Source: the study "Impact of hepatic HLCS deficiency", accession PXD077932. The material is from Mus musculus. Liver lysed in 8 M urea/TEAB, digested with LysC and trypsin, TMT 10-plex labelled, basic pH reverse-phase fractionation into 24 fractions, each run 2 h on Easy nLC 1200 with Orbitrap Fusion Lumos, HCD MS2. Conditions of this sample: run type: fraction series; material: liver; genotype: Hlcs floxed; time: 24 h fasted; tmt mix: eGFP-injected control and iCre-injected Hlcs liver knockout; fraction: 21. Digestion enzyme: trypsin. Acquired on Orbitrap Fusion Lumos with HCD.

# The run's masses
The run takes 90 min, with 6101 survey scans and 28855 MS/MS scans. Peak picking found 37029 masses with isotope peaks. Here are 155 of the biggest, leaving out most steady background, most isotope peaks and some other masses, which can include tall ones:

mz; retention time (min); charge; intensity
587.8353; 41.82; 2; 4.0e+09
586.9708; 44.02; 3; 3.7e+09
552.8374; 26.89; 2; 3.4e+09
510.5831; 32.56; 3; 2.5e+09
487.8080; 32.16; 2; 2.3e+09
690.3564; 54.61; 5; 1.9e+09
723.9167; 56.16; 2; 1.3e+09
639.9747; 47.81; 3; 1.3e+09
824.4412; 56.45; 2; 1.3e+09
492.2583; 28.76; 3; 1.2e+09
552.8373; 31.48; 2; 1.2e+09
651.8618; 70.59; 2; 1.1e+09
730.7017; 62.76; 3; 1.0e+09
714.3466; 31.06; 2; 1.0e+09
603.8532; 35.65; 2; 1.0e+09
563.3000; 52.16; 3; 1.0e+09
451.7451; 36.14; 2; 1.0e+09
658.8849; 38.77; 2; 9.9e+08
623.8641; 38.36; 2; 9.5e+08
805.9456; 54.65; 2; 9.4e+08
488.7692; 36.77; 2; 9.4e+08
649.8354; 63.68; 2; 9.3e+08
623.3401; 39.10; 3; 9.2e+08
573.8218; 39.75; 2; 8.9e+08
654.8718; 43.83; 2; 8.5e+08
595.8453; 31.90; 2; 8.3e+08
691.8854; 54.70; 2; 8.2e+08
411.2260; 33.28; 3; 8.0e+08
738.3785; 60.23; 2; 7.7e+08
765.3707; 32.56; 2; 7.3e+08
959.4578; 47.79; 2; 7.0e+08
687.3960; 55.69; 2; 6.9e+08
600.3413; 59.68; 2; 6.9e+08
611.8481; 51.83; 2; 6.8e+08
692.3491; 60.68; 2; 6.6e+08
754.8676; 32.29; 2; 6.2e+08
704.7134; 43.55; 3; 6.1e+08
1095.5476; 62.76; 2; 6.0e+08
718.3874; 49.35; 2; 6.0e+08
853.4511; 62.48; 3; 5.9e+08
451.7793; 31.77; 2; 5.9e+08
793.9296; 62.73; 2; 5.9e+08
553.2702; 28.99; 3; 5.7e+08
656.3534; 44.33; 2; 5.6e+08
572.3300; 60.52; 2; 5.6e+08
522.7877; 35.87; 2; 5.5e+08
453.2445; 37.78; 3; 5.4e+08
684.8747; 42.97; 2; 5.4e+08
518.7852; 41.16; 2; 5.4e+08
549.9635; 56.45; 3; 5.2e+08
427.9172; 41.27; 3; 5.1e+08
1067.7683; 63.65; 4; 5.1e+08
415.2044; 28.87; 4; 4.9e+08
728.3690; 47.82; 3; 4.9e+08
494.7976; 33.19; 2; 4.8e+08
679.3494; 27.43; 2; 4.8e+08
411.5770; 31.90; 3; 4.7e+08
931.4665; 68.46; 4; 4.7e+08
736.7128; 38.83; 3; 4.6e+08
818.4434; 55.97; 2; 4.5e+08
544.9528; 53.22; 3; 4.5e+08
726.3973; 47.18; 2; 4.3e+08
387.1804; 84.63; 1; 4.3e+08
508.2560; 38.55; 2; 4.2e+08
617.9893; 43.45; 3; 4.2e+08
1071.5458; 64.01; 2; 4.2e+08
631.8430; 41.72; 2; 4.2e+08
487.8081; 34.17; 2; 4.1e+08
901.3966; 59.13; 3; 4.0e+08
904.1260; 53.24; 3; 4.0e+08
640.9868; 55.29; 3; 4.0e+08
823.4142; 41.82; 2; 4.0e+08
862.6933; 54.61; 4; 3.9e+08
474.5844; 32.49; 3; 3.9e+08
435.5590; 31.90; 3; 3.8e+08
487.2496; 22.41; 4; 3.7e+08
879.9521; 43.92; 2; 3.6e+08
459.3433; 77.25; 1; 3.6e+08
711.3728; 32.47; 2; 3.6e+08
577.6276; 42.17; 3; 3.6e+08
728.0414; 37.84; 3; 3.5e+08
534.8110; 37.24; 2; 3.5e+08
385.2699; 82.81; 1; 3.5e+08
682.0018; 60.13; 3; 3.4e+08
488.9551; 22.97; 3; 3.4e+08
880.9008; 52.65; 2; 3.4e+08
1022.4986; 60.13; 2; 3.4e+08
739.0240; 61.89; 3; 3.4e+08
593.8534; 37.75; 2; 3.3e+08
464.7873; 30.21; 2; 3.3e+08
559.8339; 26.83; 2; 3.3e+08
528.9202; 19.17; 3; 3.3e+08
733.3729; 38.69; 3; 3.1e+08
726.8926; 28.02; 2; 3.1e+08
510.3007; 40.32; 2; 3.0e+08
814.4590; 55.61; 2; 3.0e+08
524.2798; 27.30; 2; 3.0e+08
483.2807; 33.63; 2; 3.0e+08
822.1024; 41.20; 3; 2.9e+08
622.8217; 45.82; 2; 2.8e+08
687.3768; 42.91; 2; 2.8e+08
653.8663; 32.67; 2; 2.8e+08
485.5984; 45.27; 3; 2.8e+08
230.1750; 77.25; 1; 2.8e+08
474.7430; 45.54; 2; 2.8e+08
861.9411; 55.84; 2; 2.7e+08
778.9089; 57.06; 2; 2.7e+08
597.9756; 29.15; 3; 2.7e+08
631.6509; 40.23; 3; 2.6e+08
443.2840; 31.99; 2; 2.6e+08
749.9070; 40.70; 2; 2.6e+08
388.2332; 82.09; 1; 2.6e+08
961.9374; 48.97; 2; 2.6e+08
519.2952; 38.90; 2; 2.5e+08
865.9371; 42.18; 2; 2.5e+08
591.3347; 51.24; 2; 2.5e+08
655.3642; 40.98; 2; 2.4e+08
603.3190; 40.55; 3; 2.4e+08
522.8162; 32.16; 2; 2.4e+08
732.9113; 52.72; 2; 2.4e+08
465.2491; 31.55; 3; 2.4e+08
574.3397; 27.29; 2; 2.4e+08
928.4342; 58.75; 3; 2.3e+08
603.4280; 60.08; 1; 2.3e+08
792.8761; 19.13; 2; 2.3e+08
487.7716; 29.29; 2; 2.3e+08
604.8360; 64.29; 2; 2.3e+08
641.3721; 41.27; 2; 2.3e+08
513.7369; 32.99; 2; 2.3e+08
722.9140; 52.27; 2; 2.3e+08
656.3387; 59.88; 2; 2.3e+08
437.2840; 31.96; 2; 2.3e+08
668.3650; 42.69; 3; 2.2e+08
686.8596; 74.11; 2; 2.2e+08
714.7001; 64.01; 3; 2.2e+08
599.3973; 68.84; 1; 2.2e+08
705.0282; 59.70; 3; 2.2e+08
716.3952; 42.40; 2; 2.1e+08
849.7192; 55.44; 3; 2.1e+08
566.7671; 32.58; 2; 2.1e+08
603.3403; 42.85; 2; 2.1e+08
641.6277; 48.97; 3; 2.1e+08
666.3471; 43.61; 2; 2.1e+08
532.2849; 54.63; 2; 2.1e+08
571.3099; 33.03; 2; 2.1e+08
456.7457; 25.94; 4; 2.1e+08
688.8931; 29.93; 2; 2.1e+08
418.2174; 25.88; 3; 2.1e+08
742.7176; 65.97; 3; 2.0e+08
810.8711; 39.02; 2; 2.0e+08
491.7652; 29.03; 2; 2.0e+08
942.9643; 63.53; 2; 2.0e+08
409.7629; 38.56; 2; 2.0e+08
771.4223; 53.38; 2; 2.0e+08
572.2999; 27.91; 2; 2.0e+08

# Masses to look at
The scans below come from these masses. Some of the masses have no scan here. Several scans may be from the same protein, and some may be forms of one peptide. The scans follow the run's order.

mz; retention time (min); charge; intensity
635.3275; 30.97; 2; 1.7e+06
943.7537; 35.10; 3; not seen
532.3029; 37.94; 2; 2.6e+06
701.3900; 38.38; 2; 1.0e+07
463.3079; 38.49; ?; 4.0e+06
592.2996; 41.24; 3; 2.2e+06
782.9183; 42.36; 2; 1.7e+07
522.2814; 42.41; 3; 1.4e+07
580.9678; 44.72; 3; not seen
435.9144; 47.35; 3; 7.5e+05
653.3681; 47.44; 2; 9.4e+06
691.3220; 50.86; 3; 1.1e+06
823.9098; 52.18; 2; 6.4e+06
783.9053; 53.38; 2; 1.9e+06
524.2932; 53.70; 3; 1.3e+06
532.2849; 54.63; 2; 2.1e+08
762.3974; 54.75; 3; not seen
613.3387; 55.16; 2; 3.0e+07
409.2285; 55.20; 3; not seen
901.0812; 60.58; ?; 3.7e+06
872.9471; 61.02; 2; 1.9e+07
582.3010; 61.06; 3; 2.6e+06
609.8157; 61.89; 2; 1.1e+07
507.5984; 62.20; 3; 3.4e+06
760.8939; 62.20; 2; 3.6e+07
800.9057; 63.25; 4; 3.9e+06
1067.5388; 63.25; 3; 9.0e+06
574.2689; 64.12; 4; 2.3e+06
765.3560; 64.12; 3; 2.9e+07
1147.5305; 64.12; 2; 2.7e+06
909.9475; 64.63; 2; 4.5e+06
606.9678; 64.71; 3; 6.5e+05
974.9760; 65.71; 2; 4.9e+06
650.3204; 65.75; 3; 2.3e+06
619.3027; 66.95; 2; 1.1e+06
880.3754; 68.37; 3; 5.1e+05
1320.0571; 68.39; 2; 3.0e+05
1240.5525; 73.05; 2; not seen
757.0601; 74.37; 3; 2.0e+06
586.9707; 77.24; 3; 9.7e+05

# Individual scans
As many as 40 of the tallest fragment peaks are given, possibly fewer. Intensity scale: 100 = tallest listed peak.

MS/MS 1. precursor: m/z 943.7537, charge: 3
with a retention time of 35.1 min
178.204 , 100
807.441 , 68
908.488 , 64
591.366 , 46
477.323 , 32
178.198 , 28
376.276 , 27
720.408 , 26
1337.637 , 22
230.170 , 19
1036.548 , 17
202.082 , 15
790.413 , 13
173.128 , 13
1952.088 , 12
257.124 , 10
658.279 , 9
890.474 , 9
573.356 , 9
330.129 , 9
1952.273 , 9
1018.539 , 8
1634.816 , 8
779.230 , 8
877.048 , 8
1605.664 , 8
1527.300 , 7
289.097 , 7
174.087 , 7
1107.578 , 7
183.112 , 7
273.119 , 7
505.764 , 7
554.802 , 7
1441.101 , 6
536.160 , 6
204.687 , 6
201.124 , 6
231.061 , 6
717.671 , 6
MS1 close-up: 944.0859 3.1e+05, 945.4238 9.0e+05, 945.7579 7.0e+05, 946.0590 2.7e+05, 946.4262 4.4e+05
Annotation: [(376.276, "y1"), (477.323, "y2"), (591.366, "y3"), (720.408, "y4"), (807.441, "y5"), (908.488, "y6"), (1036.548, "y7"), (1107.578, "y8"), (1337.637, "y10"), (202.082, "b2"), (273.119, "b3"), (658.279, "b7"), (573.356, "y3-H2O"), (790.413, "y5-NH3"), (890.474, "y6-H2O"), (1018.539, "y7-H2O"), (174.087, "a2"), (173.128, "internal VT-CO"), (183.112, "internal VT-H2O"), (201.124, "internal VT"), (231.061, "internal DD"), (257.124, "internal AGQ"), (289.097, "internal C(+57.02)Q"), (330.129, "internal VDD"), (536.160, "internal C(+57.02)SC(+57.02)Q"), (230.170, "whole tag")]
Candidate sequences: {"NSAGQAEC(+57.02)SC(+57.02)QVTVDDAQTSENTK(+229.16)": "99%"}

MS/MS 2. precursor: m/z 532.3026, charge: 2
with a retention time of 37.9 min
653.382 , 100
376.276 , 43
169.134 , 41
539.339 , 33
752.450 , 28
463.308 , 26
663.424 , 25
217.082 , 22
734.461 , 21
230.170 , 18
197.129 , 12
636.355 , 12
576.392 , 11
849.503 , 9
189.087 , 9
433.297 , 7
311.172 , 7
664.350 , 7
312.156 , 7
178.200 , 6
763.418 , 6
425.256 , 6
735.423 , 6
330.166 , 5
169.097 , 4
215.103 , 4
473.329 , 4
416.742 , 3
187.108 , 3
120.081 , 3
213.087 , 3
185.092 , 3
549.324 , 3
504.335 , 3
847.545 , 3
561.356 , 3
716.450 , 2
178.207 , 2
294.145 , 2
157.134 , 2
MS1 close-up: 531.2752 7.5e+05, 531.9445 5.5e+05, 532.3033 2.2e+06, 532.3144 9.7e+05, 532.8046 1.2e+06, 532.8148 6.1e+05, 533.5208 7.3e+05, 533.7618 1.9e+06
Annotation: -
Candidate sequences: none found

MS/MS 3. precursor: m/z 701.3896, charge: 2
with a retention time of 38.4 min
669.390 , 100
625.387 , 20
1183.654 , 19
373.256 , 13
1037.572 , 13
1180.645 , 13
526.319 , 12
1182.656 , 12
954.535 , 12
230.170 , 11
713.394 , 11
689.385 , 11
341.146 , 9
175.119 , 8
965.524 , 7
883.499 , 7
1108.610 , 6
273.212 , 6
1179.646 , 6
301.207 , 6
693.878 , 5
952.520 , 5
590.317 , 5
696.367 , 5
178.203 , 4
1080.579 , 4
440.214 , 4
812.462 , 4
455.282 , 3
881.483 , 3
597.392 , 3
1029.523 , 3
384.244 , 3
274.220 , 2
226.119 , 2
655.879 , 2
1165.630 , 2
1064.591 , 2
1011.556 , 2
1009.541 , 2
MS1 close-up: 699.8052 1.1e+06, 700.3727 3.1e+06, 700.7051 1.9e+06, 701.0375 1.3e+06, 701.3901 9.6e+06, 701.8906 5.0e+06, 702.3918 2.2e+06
Annotation: [(175.119, "y1"), (373.256, "y3"), (713.394, "y6"), (812.462, "y7"), (883.499, "y8"), (954.535, "y9"), (301.207, "b1"), (590.317, "b4"), (689.385, "b5"), (1029.523, "b8"), (696.367, "y6-NH3"), (1037.572, "y10-CH4SO"), (384.244, "b2-CH4SO"), (455.282, "b3-CH4SO"), (526.319, "b4-CH4SO"), (625.387, "b5-CH4SO"), (965.524, "b8-CH4SO"), (1064.591, "b9-CH4SO"), (273.212, "a1"), (669.390, "p-CH4SO(2+)"), (341.146, "internal PQD"), (440.214, "internal VPQD"), (230.170, "whole tag")]
Candidate sequences: {"(+229.16)-AM(+15.99)AAVPQDVVR": "99%"}

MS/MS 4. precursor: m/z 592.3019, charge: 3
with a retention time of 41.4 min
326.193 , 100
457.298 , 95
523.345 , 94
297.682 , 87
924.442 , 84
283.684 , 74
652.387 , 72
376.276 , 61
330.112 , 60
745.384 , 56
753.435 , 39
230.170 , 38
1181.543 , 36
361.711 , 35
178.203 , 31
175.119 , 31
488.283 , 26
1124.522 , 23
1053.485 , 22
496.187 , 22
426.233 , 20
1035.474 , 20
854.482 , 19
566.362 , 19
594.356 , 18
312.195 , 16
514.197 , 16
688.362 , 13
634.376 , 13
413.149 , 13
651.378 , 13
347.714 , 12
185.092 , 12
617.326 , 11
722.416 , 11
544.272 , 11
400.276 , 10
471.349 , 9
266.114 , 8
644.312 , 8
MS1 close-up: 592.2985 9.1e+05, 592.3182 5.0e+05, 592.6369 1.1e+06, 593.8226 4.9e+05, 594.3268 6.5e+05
Annotation: -
Candidate sequences: unidentified

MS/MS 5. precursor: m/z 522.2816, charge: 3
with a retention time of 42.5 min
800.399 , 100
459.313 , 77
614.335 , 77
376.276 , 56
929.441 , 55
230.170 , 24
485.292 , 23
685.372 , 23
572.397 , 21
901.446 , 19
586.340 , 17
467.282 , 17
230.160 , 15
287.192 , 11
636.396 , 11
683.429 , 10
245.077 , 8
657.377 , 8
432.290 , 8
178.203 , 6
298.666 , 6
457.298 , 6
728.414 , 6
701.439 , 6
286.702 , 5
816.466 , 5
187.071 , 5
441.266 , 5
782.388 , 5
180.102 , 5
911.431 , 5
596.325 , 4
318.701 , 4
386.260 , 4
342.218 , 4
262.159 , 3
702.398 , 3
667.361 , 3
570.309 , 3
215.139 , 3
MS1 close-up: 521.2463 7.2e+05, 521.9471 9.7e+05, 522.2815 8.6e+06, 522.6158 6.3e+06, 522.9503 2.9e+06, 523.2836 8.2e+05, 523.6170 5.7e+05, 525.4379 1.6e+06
Annotation: [(376.276, "y1"), (262.159, "y2(2+)"), (636.396, "y3"), (318.701, "y3(2+)"), (287.192, "b1"), (485.292, "b3"), (614.335, "b4"), (685.372, "b5"), (800.399, "b6"), (929.441, "b7"), (459.313, "y2-CH4SO"), (230.160, "y2-CH4SO(2+)"), (572.397, "y3-CH4SO"), (286.702, "y3-CH4SO(2+)"), (701.439, "y4-CH4SO"), (816.466, "y5-CH4SO"), (467.282, "b3-H2O"), (596.325, "b4-H2O"), (667.361, "b5-H2O"), (782.388, "b6-H2O"), (911.431, "b7-H2O"), (457.298, "a3"), (586.340, "a4"), (657.377, "a5"), (901.446, "a7"), (187.071, "internal AD"), (245.077, "internal DE"), (230.170, "whole tag")]
Candidate sequences: {"(+229.16)-GPTEADELM(+15.99)K(+229.16)": "99%"}

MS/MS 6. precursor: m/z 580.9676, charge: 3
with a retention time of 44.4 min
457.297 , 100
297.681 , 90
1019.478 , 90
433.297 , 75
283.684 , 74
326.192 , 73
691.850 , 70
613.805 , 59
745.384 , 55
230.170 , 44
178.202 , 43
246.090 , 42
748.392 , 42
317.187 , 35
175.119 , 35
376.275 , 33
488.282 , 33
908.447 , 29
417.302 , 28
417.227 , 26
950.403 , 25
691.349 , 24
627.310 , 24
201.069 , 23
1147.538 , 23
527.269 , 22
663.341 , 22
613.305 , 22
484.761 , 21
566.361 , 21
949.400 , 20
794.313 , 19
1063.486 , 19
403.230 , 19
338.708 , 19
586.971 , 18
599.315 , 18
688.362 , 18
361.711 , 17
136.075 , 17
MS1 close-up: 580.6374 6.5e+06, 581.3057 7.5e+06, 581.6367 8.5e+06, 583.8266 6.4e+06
Annotation: [(175.119, "y1"), (488.282, "y4"), (688.362, "y6"), (745.384, "y7"), (908.447, "y8"), (1019.478, "y9"), (1147.538, "y11"), (457.297, "b3"), (297.681, "b4(2+)"), (326.192, "b5(2+)"), (361.711, "b6(2+)"), (417.227, "b7(2+)"), (527.269, "b9(2+)"), (627.310, "b11(2+)"), (599.315, "y5-H2O"), (317.187, "b5-H2O(2+)"), (136.075, "imm(Y)"), (230.170, "whole tag")]
Candidate sequences: {"(+229.16)-IGGHGAE(-18.01)YGAEALER": "90%"}

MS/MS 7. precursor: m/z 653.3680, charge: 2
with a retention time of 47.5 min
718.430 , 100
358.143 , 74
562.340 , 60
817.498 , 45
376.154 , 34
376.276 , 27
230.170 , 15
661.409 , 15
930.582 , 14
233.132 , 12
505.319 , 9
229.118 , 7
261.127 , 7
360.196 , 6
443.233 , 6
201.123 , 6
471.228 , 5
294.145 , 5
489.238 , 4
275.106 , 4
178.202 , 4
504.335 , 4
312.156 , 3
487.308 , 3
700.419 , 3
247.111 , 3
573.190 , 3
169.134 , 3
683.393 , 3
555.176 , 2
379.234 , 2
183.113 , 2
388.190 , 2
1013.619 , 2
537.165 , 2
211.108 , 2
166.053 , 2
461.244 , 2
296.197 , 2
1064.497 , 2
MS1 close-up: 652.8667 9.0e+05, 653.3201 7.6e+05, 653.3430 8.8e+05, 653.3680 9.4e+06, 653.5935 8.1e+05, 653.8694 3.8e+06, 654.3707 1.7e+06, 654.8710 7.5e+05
Annotation: [(376.276, "y1"), (505.319, "y2"), (562.340, "y3"), (661.409, "y4"), (718.430, "y5"), (817.498, "y6"), (930.582, "y7"), (229.118, "b2"), (376.154, "b3"), (489.238, "b4"), (487.308, "y2-H2O"), (700.419, "y5-H2O"), (1013.619, "y8-CH4SO"), (211.108, "b2-H2O"), (312.156, "b3-CH4SO"), (358.143, "b3-H2O"), (471.228, "b4-H2O"), (201.123, "a2"), (461.244, "a4"), (233.132, "internal M(+15.99)I-CO"), (247.111, "internal VM(+15.99)"), (261.127, "internal M(+15.99)I"), (360.196, "internal VM(+15.99)I"), (230.170, "whole tag")]
Candidate sequences: {"EVM(+15.99)IVGVGEK(+229.16)": "99%"}

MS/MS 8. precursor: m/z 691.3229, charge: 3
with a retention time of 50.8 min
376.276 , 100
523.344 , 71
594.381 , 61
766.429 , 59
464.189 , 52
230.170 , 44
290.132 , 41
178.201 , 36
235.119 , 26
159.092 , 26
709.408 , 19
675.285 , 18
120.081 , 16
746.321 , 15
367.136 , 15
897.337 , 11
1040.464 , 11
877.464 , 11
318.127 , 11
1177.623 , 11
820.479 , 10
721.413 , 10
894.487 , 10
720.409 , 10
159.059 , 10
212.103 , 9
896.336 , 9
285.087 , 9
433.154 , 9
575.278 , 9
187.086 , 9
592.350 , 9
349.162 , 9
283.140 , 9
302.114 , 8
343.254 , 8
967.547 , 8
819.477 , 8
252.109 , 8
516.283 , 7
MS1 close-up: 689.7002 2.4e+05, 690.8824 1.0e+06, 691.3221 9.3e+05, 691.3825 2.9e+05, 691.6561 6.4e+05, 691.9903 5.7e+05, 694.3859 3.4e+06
Annotation: [(376.276, "y1"), (523.344, "y2"), (594.381, "y3"), (709.408, "y4"), (766.429, "y5"), (894.487, "y6"), (318.127, "b2"), (433.154, "b3"), (896.336, "b7"), (877.464, "y6-NH3"), (290.132, "a2"), (212.103, "internal PN"), (235.119, "internal PH"), (252.109, "internal HN"), (283.140, "internal PNA"), (302.114, "internal WD"), (349.162, "internal PHN"), (367.136, "internal HND"), (464.189, "internal DPHN"), (675.285, "internal PHNDPN"), (120.081, "imm(F)"), (159.092, "imm(W)"), (230.170, "whole tag")]
Candidate sequences: {"MWDPHNDPNAQGDAFK(+229.16)": "99%"}

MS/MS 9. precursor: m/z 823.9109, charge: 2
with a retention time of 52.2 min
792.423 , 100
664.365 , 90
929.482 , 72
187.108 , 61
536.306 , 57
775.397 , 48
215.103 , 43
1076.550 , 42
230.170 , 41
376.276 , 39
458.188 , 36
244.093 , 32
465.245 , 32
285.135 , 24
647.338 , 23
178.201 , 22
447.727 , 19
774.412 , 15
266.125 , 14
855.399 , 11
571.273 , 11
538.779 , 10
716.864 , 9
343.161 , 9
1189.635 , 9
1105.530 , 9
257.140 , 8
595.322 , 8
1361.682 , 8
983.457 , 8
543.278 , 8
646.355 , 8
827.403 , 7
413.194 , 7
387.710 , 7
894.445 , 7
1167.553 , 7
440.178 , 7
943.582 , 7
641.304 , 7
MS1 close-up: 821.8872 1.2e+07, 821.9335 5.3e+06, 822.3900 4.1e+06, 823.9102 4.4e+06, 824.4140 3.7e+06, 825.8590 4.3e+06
Annotation: [(376.276, "y1"), (536.306, "y2"), (664.365, "y3"), (792.423, "y4"), (929.482, "y5"), (1076.550, "y6"), (538.779, "y6(2+)"), (1189.635, "y7"), (595.322, "y7(2+)"), (1361.682, "y9"), (716.864, "y10(2+)"), (215.103, "b2"), (343.161, "b4"), (458.188, "b5"), (571.273, "b6"), (855.399, "b8"), (983.457, "b9"), (646.355, "y3-H2O"), (647.338, "y3-NH3"), (774.412, "y4-H2O"), (775.397, "y4-NH3"), (440.178, "b5-H2O"), (187.108, "a2"), (543.278, "a6"), (827.403, "a8"), (244.093, "internal AGD"), (257.140, "internal FH-CO"), (266.125, "internal HQ"), (285.135, "internal FH"), (413.194, "internal FHQ"), (230.170, "whole tag")]
Candidate sequences: {"DVAGDIFHQQC(+57.02)K(+229.16)": "99%"}

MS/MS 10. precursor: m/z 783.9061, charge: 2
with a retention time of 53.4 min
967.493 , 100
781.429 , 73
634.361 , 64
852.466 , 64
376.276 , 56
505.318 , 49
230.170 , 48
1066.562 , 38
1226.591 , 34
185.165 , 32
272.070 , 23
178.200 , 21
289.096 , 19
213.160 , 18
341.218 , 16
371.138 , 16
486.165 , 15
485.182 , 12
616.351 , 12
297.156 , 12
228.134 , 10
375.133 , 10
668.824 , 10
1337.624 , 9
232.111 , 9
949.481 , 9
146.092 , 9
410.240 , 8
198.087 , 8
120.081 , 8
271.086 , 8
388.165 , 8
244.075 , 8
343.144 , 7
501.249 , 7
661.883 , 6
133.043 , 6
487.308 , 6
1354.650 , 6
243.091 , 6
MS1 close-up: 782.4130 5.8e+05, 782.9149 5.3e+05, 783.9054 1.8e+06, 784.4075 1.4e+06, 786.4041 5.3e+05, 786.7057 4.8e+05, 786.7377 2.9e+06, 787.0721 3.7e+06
Annotation: [(376.276, "y1"), (505.318, "y2"), (634.361, "y3"), (781.429, "y4"), (852.466, "y5"), (967.493, "y6"), (1066.562, "y7"), (1226.591, "y8"), (1354.650, "y9"), (213.160, "b2"), (341.218, "b3"), (501.249, "b4"), (487.308, "y2-H2O"), (616.351, "y3-H2O"), (949.481, "y6-H2O"), (1337.624, "y9-NH3"), (668.824, "y9-H2O(2+)"), (185.165, "a2"), (228.134, "internal VQ"), (289.096, "internal QC(+57.02)"), (375.133, "internal C(+57.02)VD"), (388.165, "internal VQC(+57.02)"), (120.081, "imm(F)"), (133.043, "imm(C(cam))"), (230.170, "whole tag")]
Candidate sequences: {"LVQC(+57.02)VDAFEEK(+229.16)": "99%"}

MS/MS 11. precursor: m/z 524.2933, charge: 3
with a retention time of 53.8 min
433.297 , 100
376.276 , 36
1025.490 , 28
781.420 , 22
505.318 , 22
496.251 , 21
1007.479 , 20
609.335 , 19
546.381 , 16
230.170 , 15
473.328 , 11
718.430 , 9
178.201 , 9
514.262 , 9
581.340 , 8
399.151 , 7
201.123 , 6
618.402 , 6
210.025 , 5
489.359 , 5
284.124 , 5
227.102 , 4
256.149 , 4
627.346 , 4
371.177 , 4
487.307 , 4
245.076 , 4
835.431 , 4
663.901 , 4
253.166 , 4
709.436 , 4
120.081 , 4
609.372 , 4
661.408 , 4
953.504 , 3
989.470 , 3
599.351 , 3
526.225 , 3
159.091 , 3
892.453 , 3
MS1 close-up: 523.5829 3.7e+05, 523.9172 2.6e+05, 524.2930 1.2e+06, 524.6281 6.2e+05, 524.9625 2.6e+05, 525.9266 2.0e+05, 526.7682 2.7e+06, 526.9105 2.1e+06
Annotation: [(376.276, "y1"), (433.297, "y2"), (546.381, "y3"), (661.408, "y4"), (718.430, "y5"), (663.901, "y10(2+)"), (245.076, "b2"), (514.262, "b4"), (627.346, "b5"), (1025.490, "b9"), (496.251, "b4-H2O"), (609.335, "b5-H2O"), (835.431, "b7-H2O"), (892.453, "b8-H2O"), (1007.479, "b9-H2O"), (599.351, "a5"), (227.102, "internal PE"), (284.124, "internal PEG"), (399.151, "internal PEGD"), (230.170, "whole tag")]
Candidate sequences: {"EDLRLPEGDLGK(+229.16)": "99%"}

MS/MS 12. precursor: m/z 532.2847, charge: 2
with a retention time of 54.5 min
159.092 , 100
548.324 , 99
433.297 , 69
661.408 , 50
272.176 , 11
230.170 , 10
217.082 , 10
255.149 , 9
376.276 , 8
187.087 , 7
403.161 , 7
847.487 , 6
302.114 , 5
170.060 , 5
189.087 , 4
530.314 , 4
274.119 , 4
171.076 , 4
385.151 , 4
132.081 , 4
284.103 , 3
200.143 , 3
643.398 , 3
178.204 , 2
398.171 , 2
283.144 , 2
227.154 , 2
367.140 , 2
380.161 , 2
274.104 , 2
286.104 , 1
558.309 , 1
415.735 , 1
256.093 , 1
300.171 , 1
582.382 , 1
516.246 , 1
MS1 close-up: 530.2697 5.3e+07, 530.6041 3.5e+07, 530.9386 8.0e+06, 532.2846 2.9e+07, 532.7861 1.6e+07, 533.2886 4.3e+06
Annotation: [(376.276, "y1"), (433.297, "y2"), (548.324, "y3"), (661.408, "y4"), (403.161, "b3"), (516.246, "b4"), (530.314, "y3-H2O"), (643.398, "y4-H2O"), (385.151, "b3-H2O"), (230.170, "whole tag")]
Candidate sequences: {"(+42.01)-M(+15.99)VNIDGK(+229.16)": "80%"}

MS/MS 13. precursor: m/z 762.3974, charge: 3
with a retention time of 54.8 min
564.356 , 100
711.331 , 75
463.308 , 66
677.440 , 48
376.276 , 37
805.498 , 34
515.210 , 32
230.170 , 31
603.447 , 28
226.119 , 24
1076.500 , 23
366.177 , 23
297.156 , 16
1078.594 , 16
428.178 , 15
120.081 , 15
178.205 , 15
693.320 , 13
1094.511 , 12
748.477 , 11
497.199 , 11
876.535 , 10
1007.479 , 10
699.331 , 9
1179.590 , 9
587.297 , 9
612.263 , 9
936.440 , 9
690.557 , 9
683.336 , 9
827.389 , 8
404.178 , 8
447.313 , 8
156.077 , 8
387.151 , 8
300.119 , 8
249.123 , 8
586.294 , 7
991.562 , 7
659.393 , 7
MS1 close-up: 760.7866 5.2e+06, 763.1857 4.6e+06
Annotation: [(376.276, "y1"), (463.308, "y2"), (564.356, "y3"), (677.440, "y4"), (748.477, "y5"), (805.498, "y6"), (876.535, "y7"), (991.562, "y8"), (1078.594, "y9"), (387.151, "b4"), (515.210, "b5"), (612.263, "b6"), (711.331, "b7"), (936.440, "b9"), (1007.479, "b10"), (1094.511, "b11"), (497.199, "b5-H2O"), (693.320, "b7-H2O"), (1076.500, "b11-H2O"), (683.336, "a7"), (226.119, "internal QP"), (297.156, "internal PQA"), (300.119, "internal PSD"), (428.178, "internal PSDQ"), (230.170, "whole tag")]
Candidate sequences: {"SPSDQPVPQASISDAGALTSK(+229.16)": "99%"}

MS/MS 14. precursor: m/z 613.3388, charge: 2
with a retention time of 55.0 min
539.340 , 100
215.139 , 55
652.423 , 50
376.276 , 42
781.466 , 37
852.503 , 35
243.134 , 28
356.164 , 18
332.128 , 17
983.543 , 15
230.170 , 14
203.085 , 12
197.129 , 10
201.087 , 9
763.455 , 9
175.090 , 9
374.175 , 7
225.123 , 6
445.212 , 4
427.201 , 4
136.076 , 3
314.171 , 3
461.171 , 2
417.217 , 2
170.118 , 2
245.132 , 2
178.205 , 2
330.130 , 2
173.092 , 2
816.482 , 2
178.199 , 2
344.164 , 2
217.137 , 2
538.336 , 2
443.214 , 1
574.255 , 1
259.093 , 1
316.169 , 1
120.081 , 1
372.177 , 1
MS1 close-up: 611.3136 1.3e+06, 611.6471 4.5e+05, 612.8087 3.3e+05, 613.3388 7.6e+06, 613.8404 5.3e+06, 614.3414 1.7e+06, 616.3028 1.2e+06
Annotation: [(376.276, "y1"), (539.340, "y2"), (652.423, "y3"), (781.466, "y4"), (852.503, "y5"), (983.543, "y6"), (243.134, "b2"), (374.175, "b3"), (445.212, "b4"), (574.255, "b5"), (763.455, "y4-H2O"), (225.123, "b2-H2O"), (356.164, "b3-H2O"), (427.201, "b4-H2O"), (215.139, "a2"), (417.217, "a4"), (173.092, "internal AE-CO"), (175.090, "internal MA-CO"), (201.087, "internal AE"), (203.085, "internal MA"), (217.137, "internal IM-CO"), (245.132, "internal IM"), (314.171, "internal AEI"), (316.169, "internal IMA"), (332.128, "internal MAE"), (136.076, "imm(Y)"), (230.170, "whole tag")]
Candidate sequences: {"EIMAEIYK(+229.16)": "99%"}

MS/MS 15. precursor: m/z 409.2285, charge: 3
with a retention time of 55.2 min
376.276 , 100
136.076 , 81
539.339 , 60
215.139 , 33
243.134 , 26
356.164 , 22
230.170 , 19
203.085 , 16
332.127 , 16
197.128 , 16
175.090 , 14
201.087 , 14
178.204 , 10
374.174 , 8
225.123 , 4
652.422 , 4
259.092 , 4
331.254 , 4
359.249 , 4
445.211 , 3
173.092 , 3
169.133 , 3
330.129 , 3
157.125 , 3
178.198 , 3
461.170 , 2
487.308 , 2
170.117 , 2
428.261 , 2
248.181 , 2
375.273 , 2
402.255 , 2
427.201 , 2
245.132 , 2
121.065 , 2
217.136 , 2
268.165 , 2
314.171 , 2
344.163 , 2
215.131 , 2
The same neutral mass as scan 14, in a different charge state and at about the same time. The peaks in common include that scan's b2, b3, b4, y1, y2 and y3.
Annotation: [(376.276, "y1"), (539.339, "y2"), (652.422, "y3"), (243.134, "b2"), (374.174, "b3"), (445.211, "b4"), (359.249, "y1-NH3"), (225.123, "b2-H2O"), (356.164, "b3-H2O"), (427.201, "b4-H2O"), (215.139, "a2"), (173.092, "internal AE-CO"), (175.090, "internal MA-CO"), (201.087, "internal AE"), (203.085, "internal MA"), (217.136, "internal IM-CO"), (245.132, "internal IM"), (314.171, "internal AEI"), (332.127, "internal MAE"), (136.076, "imm(Y)"), (230.170, "whole tag")]
Candidate sequences: {"EIMAEIYK(+229.16)": "99%"}

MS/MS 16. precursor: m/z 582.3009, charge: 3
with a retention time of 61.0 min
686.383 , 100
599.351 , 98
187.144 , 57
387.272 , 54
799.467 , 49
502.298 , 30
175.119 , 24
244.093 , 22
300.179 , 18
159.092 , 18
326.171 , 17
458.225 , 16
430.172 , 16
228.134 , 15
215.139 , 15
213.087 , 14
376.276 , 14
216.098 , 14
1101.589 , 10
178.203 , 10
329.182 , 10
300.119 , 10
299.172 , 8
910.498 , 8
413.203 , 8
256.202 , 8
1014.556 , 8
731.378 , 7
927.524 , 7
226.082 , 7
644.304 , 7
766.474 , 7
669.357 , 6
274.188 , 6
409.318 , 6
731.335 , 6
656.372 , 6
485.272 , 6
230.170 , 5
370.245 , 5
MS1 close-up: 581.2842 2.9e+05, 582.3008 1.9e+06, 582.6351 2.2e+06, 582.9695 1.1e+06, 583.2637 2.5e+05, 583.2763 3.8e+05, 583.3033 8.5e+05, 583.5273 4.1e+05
Annotation: [(175.119, "y1"), (274.188, "y2"), (387.272, "y3"), (502.298, "y4"), (599.351, "y5"), (300.179, "y5(2+)"), (686.383, "y6"), (799.467, "y7"), (927.524, "y8"), (1014.556, "y9"), (1101.589, "y10"), (215.139, "b2"), (329.182, "b3"), (458.225, "b4"), (644.304, "b5"), (731.335, "b6"), (370.245, "y3-NH3"), (485.272, "y4-NH3"), (669.357, "y6-NH3"), (910.498, "y8-NH3"), (187.144, "a2"), (213.087, "internal PD"), (216.098, "internal SQ"), (226.082, "internal NE-H2O"), (228.134, "internal LN"), (244.093, "internal NE"), (300.119, "internal SPD"), (326.171, "internal PDL"), (413.203, "internal ISPD"), (430.172, "internal NEW"), (159.092, "imm(W)")]
Candidate sequences: {"TLNEWSSQISPDLVR": "99%"}

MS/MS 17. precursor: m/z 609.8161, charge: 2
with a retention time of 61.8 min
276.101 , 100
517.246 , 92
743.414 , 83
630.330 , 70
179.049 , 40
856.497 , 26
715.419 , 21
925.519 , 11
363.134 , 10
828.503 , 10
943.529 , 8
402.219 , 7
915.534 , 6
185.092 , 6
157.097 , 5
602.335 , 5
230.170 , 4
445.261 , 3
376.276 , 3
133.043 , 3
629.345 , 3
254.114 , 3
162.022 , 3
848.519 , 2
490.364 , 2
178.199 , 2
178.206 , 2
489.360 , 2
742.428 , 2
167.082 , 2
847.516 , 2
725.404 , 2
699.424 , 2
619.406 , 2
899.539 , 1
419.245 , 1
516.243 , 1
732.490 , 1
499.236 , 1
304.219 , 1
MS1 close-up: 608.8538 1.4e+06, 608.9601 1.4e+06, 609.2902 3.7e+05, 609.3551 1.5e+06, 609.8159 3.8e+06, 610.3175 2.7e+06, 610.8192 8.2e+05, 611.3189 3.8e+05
Annotation: [(179.049, "y1"), (276.101, "y2"), (363.134, "y3"), (402.219, "b2"), (517.246, "b3"), (630.330, "b4"), (743.414, "b5"), (856.497, "b6"), (943.529, "b7"), (499.236, "b3-H2O"), (725.404, "b5-H2O"), (925.519, "b7-H2O"), (602.335, "a4"), (715.419, "a5"), (828.503, "a6"), (915.534, "a7"), (157.097, "internal SP-CO"), (167.082, "internal SP-H2O"), (185.092, "internal SP"), (133.043, "imm(C(cam))"), (230.170, "whole tag")]
Candidate sequences: {"(+229.16)-GDDILLSPC(+57.02)": "99%"}

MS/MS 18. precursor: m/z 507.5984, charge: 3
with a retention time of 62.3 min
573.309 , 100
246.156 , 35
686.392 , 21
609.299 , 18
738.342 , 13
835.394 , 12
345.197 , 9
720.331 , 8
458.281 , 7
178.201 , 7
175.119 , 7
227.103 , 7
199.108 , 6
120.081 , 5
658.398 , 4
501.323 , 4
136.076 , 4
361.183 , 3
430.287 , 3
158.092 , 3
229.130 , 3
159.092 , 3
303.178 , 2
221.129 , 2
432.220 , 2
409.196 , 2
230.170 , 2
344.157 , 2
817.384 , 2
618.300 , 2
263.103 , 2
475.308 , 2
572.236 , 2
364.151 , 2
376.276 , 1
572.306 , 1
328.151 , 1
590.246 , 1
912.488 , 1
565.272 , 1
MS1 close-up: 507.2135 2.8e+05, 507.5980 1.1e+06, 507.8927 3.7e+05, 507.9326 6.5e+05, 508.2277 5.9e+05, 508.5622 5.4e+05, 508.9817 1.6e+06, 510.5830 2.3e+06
Annotation: [(175.119, "y1"), (246.156, "y2"), (361.183, "y3"), (609.299, "y5"), (738.342, "y6"), (835.394, "y7"), (345.197, "b1"), (458.281, "b2"), (573.309, "b3"), (686.392, "b4"), (912.488, "b6"), (158.092, "y1-NH3"), (229.130, "y2-NH3"), (344.157, "y3-NH3"), (720.331, "y6-H2O"), (817.384, "y7-H2O"), (409.196, "y7-H2O(2+)"), (430.287, "a2"), (658.398, "a4"), (199.108, "internal PE-CO"), (227.103, "internal PE"), (263.103, "internal FD"), (328.151, "internal PET"), (364.151, "internal TFD"), (590.246, "internal PETFD"), (120.081, "imm(F)"), (230.170, "whole tag")]
Candidate sequences: {"(+229.16)-DIDLPETFDAR": "99%"}

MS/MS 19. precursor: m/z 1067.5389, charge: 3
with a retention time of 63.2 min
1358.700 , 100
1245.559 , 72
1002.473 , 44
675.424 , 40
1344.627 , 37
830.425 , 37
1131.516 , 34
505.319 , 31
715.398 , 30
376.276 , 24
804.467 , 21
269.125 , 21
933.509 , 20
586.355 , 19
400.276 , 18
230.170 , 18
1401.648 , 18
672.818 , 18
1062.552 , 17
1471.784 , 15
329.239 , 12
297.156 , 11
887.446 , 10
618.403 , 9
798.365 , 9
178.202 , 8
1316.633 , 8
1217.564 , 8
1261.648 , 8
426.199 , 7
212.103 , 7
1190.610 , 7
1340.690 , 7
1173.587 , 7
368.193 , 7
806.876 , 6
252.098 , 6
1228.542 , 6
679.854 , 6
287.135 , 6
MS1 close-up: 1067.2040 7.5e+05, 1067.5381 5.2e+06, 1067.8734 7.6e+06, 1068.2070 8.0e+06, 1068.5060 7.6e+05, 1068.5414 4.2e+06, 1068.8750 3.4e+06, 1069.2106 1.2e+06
Annotation: [(376.276, "y1"), (505.319, "y2"), (618.403, "y3"), (675.424, "y4"), (804.467, "y5"), (933.509, "y6"), (1062.552, "y7"), (1190.610, "y8"), (1261.648, "y9"), (1358.700, "y10"), (679.854, "y10(2+)"), (1471.784, "y11"), (329.239, "b1"), (400.276, "b2"), (586.355, "b3"), (715.398, "b4"), (830.425, "b5"), (887.446, "b6"), (1002.473, "b7"), (1131.516, "b8"), (1245.559, "b9"), (1344.627, "b10"), (1401.648, "b11"), (1173.587, "y8-NH3"), (1340.690, "y10-H2O"), (1228.542, "b9-NH3"), (1217.564, "a9"), (1316.633, "a10"), (269.125, "internal GQT-H2O"), (287.135, "internal GQT"), (297.156, "internal PAQ"), (426.199, "internal PAQE"), (230.170, "whole tag")]
Candidate sequences: {"(+229.16)-VAWEDGDENVGQTVIPAQEEEGIEK(+229.16)": "99%"}

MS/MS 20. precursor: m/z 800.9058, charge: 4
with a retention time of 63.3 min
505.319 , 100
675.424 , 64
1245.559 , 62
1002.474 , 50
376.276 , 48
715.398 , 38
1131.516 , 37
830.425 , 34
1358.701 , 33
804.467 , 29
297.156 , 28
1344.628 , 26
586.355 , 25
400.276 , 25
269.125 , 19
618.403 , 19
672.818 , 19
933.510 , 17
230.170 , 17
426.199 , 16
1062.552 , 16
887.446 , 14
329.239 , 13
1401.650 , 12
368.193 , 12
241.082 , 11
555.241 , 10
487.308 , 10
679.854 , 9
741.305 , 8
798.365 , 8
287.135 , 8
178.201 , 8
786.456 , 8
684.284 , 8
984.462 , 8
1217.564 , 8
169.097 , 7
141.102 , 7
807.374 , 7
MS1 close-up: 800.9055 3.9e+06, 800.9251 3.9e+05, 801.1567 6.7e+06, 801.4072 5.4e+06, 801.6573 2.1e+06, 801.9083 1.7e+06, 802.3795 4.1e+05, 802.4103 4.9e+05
Same neutral mass as scan 19, in a different charge state and at about the same time. The peaks in common include scan 19's y2, y3, y4, y5, y6, y7, y10 and y10(2+).
Annotation: [(376.276, "y1"), (505.319, "y2"), (618.403, "y3"), (675.424, "y4"), (804.467, "y5"), (933.510, "y6"), (1062.552, "y7"), (1358.701, "y10"), (679.854, "y10(2+)"), (329.239, "b1"), (400.276, "b2"), (586.355, "b3"), (715.398, "b4"), (830.425, "b5"), (887.446, "b6"), (1002.474, "b7"), (1131.516, "b8"), (1245.559, "b9"), (1344.628, "b10"), (1401.650, "b11"), (487.308, "y2-H2O"), (786.456, "y5-H2O"), (984.462, "b7-H2O"), (1217.564, "a9"), (141.102, "internal PA-CO"), (169.097, "internal PA"), (269.125, "internal GQT-H2O"), (287.135, "internal GQT"), (297.156, "internal PAQ"), (426.199, "internal PAQE"), (555.241, "internal PAQEE"), (684.284, "internal PAQEEE"), (230.170, "whole tag")]
Candidate sequences: {"(+229.16)-VAWEDGDENVGQTVIPAQEEEGIEK(+229.16)": "99%"}

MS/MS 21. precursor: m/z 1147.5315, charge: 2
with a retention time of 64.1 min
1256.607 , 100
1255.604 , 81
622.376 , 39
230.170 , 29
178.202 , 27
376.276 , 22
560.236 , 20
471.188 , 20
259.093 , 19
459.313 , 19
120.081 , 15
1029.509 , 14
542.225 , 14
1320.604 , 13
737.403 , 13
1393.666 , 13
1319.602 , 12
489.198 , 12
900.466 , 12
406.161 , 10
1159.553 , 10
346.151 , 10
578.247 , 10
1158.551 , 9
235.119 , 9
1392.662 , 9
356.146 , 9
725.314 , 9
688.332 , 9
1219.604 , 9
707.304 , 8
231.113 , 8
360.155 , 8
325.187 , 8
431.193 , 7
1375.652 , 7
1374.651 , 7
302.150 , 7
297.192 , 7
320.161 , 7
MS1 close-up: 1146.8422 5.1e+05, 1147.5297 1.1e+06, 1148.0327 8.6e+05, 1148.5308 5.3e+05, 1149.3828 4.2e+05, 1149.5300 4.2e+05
Annotation: [(376.276, "y1"), (1319.602, "y8"), (259.093, "b2"), (406.161, "b3"), (578.247, "b5"), (725.314, "b6"), (459.313, "y2-CH4SO"), (622.376, "y3-CH4SO"), (737.403, "y4-CH4SO"), (900.466, "y5-CH4SO"), (1029.509, "y6-CH4SO"), (1158.551, "y7-CH4SO"), (1255.604, "y8-CH4SO"), (1392.662, "y9-CH4SO"), (489.198, "b4-H2O"), (560.236, "b5-H2O"), (707.304, "b6-H2O"), (302.150, "internal FTA-H2O"), (320.161, "internal FTA"), (356.146, "internal PEE"), (120.081, "imm(F)"), (230.170, "whole tag"), (1159.553, "y7-CH4SO+i"), (1256.607, "y8-CH4SO+i"), (1320.604, "y8+i"), (1393.666, "y9-CH4SO+i")]
Candidate sequences: {"EEFTAFLHPEEYDYM(+15.99)K(+229.16)": "85%"}

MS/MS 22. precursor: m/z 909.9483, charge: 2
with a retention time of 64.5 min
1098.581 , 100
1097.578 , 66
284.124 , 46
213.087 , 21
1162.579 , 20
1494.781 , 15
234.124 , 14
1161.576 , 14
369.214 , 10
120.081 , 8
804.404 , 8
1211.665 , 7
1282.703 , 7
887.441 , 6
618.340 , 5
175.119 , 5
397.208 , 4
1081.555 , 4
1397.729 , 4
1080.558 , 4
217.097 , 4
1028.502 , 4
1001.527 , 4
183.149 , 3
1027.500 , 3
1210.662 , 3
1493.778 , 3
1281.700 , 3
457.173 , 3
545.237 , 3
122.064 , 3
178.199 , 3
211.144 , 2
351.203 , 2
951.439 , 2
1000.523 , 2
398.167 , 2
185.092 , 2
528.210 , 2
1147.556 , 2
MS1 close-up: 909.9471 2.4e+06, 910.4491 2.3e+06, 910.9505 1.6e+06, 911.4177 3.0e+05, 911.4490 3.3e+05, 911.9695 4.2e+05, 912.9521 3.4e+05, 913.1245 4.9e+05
Annotation: [(175.119, "y1"), (618.340, "y5"), (804.404, "y7"), (951.439, "y8"), (1161.576, "y10"), (545.237, "b5"), (887.441, "y8-CH4SO"), (1000.523, "y9-CH4SO"), (1097.578, "y10-CH4SO"), (1210.662, "y11-CH4SO"), (1281.700, "y12-CH4SO"), (1493.778, "y14-CH4SO"), (457.173, "b4-NH3"), (528.210, "b5-NH3"), (234.124, "a2"), (120.081, "imm(F)")]
Candidate sequences: {"NFPDAIPLM(+15.99)GEQALMR": "90%"}

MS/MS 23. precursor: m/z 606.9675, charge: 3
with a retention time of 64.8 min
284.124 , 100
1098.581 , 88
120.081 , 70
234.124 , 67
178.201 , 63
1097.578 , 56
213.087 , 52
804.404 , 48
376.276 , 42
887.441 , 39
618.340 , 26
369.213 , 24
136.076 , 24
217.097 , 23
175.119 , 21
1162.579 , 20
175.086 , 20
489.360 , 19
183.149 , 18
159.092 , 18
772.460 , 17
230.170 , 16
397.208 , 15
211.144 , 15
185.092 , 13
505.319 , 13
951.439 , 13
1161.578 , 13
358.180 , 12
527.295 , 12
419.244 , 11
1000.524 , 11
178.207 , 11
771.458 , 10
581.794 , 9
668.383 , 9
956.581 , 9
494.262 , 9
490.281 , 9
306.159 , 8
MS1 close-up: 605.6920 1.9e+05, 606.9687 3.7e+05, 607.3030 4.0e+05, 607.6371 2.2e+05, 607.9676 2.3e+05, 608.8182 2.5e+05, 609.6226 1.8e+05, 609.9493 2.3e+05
Same neutral mass as scan 22, at another charge and at about the same time. Shared peaks include scan 22's y1, y5, y7, y8 and y10.
Annotation: [(175.119, "y1"), (306.159, "y2"), (419.244, "y3"), (490.281, "y4"), (618.340, "y5"), (804.404, "y7"), (951.439, "y8"), (1161.578, "y10"), (887.441, "y8-CH4SO"), (1000.524, "y9-CH4SO"), (1097.578, "y10-CH4SO"), (234.124, "a2"), (284.124, "internal PDA"), (358.180, "internal PLM(+15.99)"), (397.208, "internal PDAI"), (494.262, "internal PDAIP"), (120.081, "imm(F)")]
Candidate sequences: {"NFPDAIPLM(+15.99)GEQALMR": "99%"}

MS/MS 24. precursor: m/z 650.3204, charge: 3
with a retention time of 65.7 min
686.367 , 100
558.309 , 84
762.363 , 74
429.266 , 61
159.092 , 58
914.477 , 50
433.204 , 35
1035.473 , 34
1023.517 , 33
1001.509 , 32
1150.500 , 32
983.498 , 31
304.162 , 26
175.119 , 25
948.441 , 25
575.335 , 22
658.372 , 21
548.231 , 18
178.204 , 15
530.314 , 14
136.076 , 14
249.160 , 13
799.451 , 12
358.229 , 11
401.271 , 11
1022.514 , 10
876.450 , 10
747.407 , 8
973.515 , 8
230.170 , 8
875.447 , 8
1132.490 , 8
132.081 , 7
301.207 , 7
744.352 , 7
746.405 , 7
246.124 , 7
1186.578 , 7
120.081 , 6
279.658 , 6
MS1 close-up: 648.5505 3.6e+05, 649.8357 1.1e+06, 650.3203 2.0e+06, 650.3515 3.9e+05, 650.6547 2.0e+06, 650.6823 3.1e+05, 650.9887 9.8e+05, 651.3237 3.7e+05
Annotation: [(175.119, "y1"), (304.162, "y2"), (433.204, "y3"), (548.231, "y4"), (762.363, "y6"), (948.441, "y7"), (1035.473, "y8"), (1150.500, "y9"), (301.207, "b1"), (358.229, "b2"), (429.266, "b3"), (558.309, "b4"), (686.367, "b5"), (799.451, "b6"), (914.477, "b7"), (1001.509, "b8"), (744.352, "y6-H2O"), (1132.490, "y9-H2O"), (983.498, "b8-H2O"), (401.271, "a3"), (530.314, "a4"), (658.372, "a5"), (973.515, "a8"), (159.092, "imm(W)"), (230.170, "whole tag")]
Candidate sequences: {"(+229.16)-AGAEQLDSWLTDEER": "99%"}

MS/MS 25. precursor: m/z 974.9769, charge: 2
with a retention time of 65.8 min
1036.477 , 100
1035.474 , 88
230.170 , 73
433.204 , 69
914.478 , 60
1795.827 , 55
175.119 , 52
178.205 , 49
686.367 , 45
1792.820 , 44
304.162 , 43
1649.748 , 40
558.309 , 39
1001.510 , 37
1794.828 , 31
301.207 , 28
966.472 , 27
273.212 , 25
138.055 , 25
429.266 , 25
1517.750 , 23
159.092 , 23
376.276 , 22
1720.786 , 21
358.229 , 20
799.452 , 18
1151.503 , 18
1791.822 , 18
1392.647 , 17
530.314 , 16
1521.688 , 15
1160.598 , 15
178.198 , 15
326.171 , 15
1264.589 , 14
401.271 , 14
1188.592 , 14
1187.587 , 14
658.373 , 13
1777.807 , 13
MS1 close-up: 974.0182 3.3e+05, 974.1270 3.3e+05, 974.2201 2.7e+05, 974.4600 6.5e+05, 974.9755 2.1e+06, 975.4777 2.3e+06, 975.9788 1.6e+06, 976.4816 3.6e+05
Same neutral mass as scan 24, at another charge and at about the same time. The peaks in common include scan 24's b5, b6, b7, b8, y1, y2, y3 and y8.
Annotation: [(175.119, "y1"), (304.162, "y2"), (433.204, "y3"), (1035.474, "y8"), (301.207, "b1"), (358.229, "b2"), (429.266, "b3"), (558.309, "b4"), (686.367, "b5"), (799.452, "b6"), (914.478, "b7"), (1001.510, "b8"), (1187.587, "b9"), (273.212, "a1"), (401.271, "a3"), (530.314, "a4"), (658.373, "a5"), (159.092, "imm(W)"), (230.170, "whole tag"), (1036.477, "y8+i"), (1188.592, "b9+i")]
Candidate sequences: {"(+229.16)-AGAEQLDSWLTDEER": "99%"}

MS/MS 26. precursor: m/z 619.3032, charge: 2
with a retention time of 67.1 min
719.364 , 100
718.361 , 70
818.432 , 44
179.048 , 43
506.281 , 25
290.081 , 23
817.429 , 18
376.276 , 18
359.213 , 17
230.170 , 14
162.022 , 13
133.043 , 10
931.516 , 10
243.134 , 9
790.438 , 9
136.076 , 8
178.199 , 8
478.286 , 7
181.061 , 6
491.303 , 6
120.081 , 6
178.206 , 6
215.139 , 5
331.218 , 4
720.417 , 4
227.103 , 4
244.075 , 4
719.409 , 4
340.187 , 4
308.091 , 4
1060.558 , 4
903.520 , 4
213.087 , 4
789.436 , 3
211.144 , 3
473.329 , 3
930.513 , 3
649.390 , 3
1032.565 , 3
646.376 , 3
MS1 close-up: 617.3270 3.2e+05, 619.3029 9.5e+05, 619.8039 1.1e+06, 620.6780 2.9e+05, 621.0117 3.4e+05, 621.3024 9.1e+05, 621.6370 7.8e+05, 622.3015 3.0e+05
Annotation: [(179.048, "y1"), (308.091, "y2"), (359.213, "b1"), (506.281, "b2"), (718.361, "b4"), (817.429, "b5"), (930.513, "b6"), (290.081, "y2-H2O"), (331.218, "a1"), (478.286, "a2"), (789.436, "a5"), (213.087, "internal PD"), (215.139, "internal LE-CO"), (243.134, "internal LE"), (120.081, "imm(F)"), (133.043, "imm(C(cam))"), (230.170, "whole tag")]
Candidate sequences: {"(+229.16)-EFPDVLEC(+57.02)": "99%"}

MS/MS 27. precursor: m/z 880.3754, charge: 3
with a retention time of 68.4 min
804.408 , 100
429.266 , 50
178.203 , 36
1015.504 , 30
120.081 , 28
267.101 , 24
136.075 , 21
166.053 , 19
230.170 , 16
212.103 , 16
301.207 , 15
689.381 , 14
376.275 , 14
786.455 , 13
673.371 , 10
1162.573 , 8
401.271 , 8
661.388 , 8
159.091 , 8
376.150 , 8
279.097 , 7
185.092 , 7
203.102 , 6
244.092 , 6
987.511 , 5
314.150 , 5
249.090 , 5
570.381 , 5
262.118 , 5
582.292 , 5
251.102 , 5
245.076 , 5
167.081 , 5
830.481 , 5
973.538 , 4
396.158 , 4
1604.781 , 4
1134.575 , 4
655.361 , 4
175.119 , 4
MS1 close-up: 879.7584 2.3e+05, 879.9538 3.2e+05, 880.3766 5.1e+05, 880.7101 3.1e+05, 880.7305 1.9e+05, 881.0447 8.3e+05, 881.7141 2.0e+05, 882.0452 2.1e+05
Annotation: [(166.053, "y1"), (267.101, "y2"), (301.207, "b1"), (429.266, "b2"), (689.381, "b4"), (804.408, "b5"), (1015.504, "b7"), (1162.573, "b8"), (203.102, "y2-CH4SO"), (249.090, "y2-H2O"), (396.158, "y3-H2O"), (401.271, "a2"), (661.388, "a4"), (987.511, "a7"), (1134.575, "a8"), (212.103, "internal PN"), (245.076, "internal DE"), (251.102, "internal YD-CO"), (262.118, "internal NF"), (279.097, "internal YD"), (376.150, "internal PYD"), (120.081, "imm(F)"), (136.075, "imm(Y)"), (230.170, "whole tag")]
Candidate sequences: {"(+229.16)-AQPYDPNFYDETYDYGGFTM(+15.99)": "90%"}

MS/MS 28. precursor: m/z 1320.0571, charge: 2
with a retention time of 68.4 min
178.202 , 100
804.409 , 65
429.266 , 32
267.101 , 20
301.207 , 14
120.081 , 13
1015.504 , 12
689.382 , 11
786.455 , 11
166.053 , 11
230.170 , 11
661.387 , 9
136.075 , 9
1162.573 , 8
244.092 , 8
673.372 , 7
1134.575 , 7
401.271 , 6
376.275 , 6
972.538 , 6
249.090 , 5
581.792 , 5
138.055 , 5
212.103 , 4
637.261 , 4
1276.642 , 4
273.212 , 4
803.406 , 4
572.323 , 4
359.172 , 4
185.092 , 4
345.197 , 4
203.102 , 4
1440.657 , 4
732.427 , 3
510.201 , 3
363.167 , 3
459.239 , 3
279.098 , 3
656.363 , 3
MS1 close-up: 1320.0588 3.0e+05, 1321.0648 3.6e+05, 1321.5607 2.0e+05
Same neutral mass as scan 27, in a different charge state and at about the same time. The peaks in common include that scan's b1, b2, b4, b5, b7, b8, y1 and y2.
Annotation: [(166.053, "y1"), (267.101, "y2"), (301.207, "b1"), (429.266, "b2"), (689.382, "b4"), (804.409, "b5"), (1015.504, "b7"), (1162.573, "b8"), (1440.657, "b10"), (203.102, "y2-CH4SO"), (249.090, "y2-H2O"), (510.201, "y5-H2O"), (273.212, "a1"), (401.271, "a2"), (661.387, "a4"), (1134.575, "a8"), (212.103, "internal PN"), (279.098, "internal YD"), (359.172, "internal PNF"), (363.167, "internal GGFT"), (637.261, "internal PNFYD"), (120.081, "imm(F)"), (136.075, "imm(Y)"), (230.170, "whole tag")]
Candidate sequences: {"(+229.16)-AQPYDPNFYDETYDYGGFTM(+15.99)": "90%"}

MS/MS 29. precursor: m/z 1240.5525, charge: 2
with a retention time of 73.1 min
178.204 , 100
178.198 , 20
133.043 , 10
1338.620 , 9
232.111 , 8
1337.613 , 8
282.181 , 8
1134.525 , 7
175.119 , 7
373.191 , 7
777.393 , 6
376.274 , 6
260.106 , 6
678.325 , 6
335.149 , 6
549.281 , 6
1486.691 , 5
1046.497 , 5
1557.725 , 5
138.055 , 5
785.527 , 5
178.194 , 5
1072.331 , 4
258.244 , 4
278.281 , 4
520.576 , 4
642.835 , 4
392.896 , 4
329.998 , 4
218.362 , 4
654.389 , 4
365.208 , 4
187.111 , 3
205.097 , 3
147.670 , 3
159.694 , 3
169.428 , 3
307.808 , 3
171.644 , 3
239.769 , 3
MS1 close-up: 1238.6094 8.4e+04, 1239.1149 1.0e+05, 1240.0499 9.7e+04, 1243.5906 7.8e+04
Annotation: -
Candidate sequences: no confident match

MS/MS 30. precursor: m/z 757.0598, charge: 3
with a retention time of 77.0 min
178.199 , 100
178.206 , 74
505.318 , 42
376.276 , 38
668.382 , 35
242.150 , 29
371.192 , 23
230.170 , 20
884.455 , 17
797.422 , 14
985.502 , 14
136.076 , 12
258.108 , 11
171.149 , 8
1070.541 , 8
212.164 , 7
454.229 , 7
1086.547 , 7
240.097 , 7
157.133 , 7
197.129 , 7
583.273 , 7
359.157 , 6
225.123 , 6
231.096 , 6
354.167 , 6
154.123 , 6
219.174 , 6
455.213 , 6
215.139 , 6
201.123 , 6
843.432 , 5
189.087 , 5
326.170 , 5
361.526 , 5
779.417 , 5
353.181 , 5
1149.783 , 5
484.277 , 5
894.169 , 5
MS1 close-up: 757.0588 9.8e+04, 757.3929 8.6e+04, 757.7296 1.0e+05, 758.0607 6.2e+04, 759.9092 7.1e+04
Annotation: -
Candidate sequences: unassigned

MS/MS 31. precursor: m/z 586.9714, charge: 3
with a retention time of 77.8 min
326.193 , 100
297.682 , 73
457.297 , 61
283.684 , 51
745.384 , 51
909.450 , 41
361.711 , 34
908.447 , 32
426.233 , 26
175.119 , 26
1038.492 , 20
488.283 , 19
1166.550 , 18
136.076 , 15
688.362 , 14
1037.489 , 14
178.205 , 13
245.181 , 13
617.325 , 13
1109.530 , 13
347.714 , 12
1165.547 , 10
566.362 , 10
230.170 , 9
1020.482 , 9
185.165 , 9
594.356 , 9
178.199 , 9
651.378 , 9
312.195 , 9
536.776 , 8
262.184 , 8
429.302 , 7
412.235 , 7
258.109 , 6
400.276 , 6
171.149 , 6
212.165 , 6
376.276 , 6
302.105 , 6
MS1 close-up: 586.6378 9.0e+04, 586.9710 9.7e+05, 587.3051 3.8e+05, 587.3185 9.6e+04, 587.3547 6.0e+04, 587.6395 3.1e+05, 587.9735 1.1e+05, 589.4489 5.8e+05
Relative to scan 6, this peptide measures about 18.01 Da heavier. Shared peaks include scan 6's b4(2+), b5(2+), b6(2+), y1, y4, y6, y7 and y8. Shifted by that mass, divided by the ion's charge: scan 6's b7(2+) to 426.233, y9 to 1037.489, y11 to 1165.547.
Annotation: [(175.119, "y1"), (488.283, "y4"), (617.325, "y5"), (688.362, "y6"), (745.384, "y7"), (908.447, "y8"), (1037.489, "y9"), (1165.547, "y11"), (400.276, "b2"), (457.297, "b3"), (594.356, "b4"), (297.682, "b4(2+)"), (651.378, "b5"), (326.193, "b5(2+)"), (361.711, "b6(2+)"), (426.233, "b7(2+)"), (429.302, "a3"), (566.362, "a4"), (258.109, "internal GAE"), (136.076, "imm(Y)"), (230.170, "whole tag")]
Candidate sequences: {"(+229.16)-IGGHGAEYGAEALER": "99%"}

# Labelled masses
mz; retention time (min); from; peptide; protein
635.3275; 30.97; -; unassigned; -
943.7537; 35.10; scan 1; NSAGQAEC(+57.02)SC(+57.02)QVTVDDAQTSENTK(+229.16); Mylk
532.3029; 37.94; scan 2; unassigned; -
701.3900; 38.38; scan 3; (+229.16)-AM(+15.99)AAVPQDVVR; Ncln
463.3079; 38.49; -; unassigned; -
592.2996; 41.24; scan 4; unassigned; -
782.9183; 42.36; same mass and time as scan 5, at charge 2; (+229.16)-GPTEADELM(+15.99)K(+229.16); G6pdx
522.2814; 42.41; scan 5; (+229.16)-GPTEADELM(+15.99)K(+229.16); G6pdx
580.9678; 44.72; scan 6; (+229.16)-IGGHGAE(-18.01)YGAEALER; Hba (or a close relative)
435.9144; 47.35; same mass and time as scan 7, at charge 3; EVM(+15.99)IVGVGEK(+229.16); Atp5f1c
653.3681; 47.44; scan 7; EVM(+15.99)IVGVGEK(+229.16); Atp5f1c
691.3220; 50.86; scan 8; MWDPHNDPNAQGDAFK(+229.16); Snrnp70
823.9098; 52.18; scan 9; DVAGDIFHQQC(+57.02)K(+229.16); G6pdx
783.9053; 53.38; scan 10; LVQC(+57.02)VDAFEEK(+229.16); Mylk
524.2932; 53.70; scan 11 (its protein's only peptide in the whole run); EDLRLPEGDLGK(+229.16); Eif5a (rests on one peptide)
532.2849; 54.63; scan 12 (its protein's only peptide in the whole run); (+42.01)-M(+15.99)VNIDGK(+229.16) (uncertain); Rab2b, if the peptide is right (rests on one peptide)
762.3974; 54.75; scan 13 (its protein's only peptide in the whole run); SPSDQPVPQASISDAGALTSK(+229.16); Mocos (rests on one peptide)
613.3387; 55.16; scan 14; EIMAEIYK(+229.16); Ctsb
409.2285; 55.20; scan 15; EIMAEIYK(+229.16); Ctsb
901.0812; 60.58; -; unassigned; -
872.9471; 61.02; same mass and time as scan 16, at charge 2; TLNEWSSQISPDLVR; Gclm
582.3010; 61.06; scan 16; TLNEWSSQISPDLVR; Gclm
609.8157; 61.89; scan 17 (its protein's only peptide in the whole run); (+229.16)-GDDILLSPC(+57.02); Gulo (rests on one peptide)
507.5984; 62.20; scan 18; (+229.16)-DIDLPETFDAR; Ctsb
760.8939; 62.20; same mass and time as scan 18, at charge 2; (+229.16)-DIDLPETFDAR; Ctsb
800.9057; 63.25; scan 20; (+229.16)-VAWEDGDENVGQTVIPAQEEEGIEK(+229.16); Ddrgk1
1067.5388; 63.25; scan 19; (+229.16)-VAWEDGDENVGQTVIPAQEEEGIEK(+229.16); Ddrgk1
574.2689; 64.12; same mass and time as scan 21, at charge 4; EEFTAFLHPEEYDYM(+15.99)K(+229.16); Calu
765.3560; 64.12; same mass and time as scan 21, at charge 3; EEFTAFLHPEEYDYM(+15.99)K(+229.16); Calu
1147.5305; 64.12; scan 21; EEFTAFLHPEEYDYM(+15.99)K(+229.16); Calu
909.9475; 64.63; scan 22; NFPDAIPLM(+15.99)GEQALMR; Kmo
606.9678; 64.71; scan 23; NFPDAIPLM(+15.99)GEQALMR; Kmo
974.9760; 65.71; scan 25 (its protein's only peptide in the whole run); (+229.16)-AGAEQLDSWLTDEER; Tradd (rests on one peptide)
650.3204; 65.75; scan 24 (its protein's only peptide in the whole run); (+229.16)-AGAEQLDSWLTDEER; Tradd (rests on one peptide)
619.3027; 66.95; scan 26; (+229.16)-EFPDVLEC(+57.02); Gclm
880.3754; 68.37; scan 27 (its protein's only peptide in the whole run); (+229.16)-AQPYDPNFYDETYDYGGFTM(+15.99); Hnrnpk (rests on one peptide)
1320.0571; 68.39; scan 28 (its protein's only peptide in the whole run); (+229.16)-AQPYDPNFYDETYDYGGFTM(+15.99); Hnrnpk (rests on one peptide)
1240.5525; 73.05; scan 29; unassigned; -
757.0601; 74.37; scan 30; unassigned; -
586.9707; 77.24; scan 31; (+229.16)-IGGHGAEYGAEALER; Hba (or a close relative)

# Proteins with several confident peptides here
- Scans 1 and 10: 2 peptides of Myosin light chain kinase, smooth muscle (Mylk, Q6PDN3). These scans cover residues 1196-1219 and 1543-1553 of its 1941 residues.
- Scans 5 and 9: 2 peptides of Glucose-6-phosphate 1-dehydrogenase X (G6pdx, Q00612). These scans cover residues 375-386 and 488-497 of its 515 residues.
- Scans 14, 15 and 18: 2 peptides of Cathepsin B (Ctsb, P10605). These scans cover residues 77-87 and 238-245 of its 339 residues.
- Scans 16 and 26: 2 peptides of Glutamate--cysteine ligase regulatory subunit (Gclm, O09172). These scans cover residues 50-72 of its 274 residues.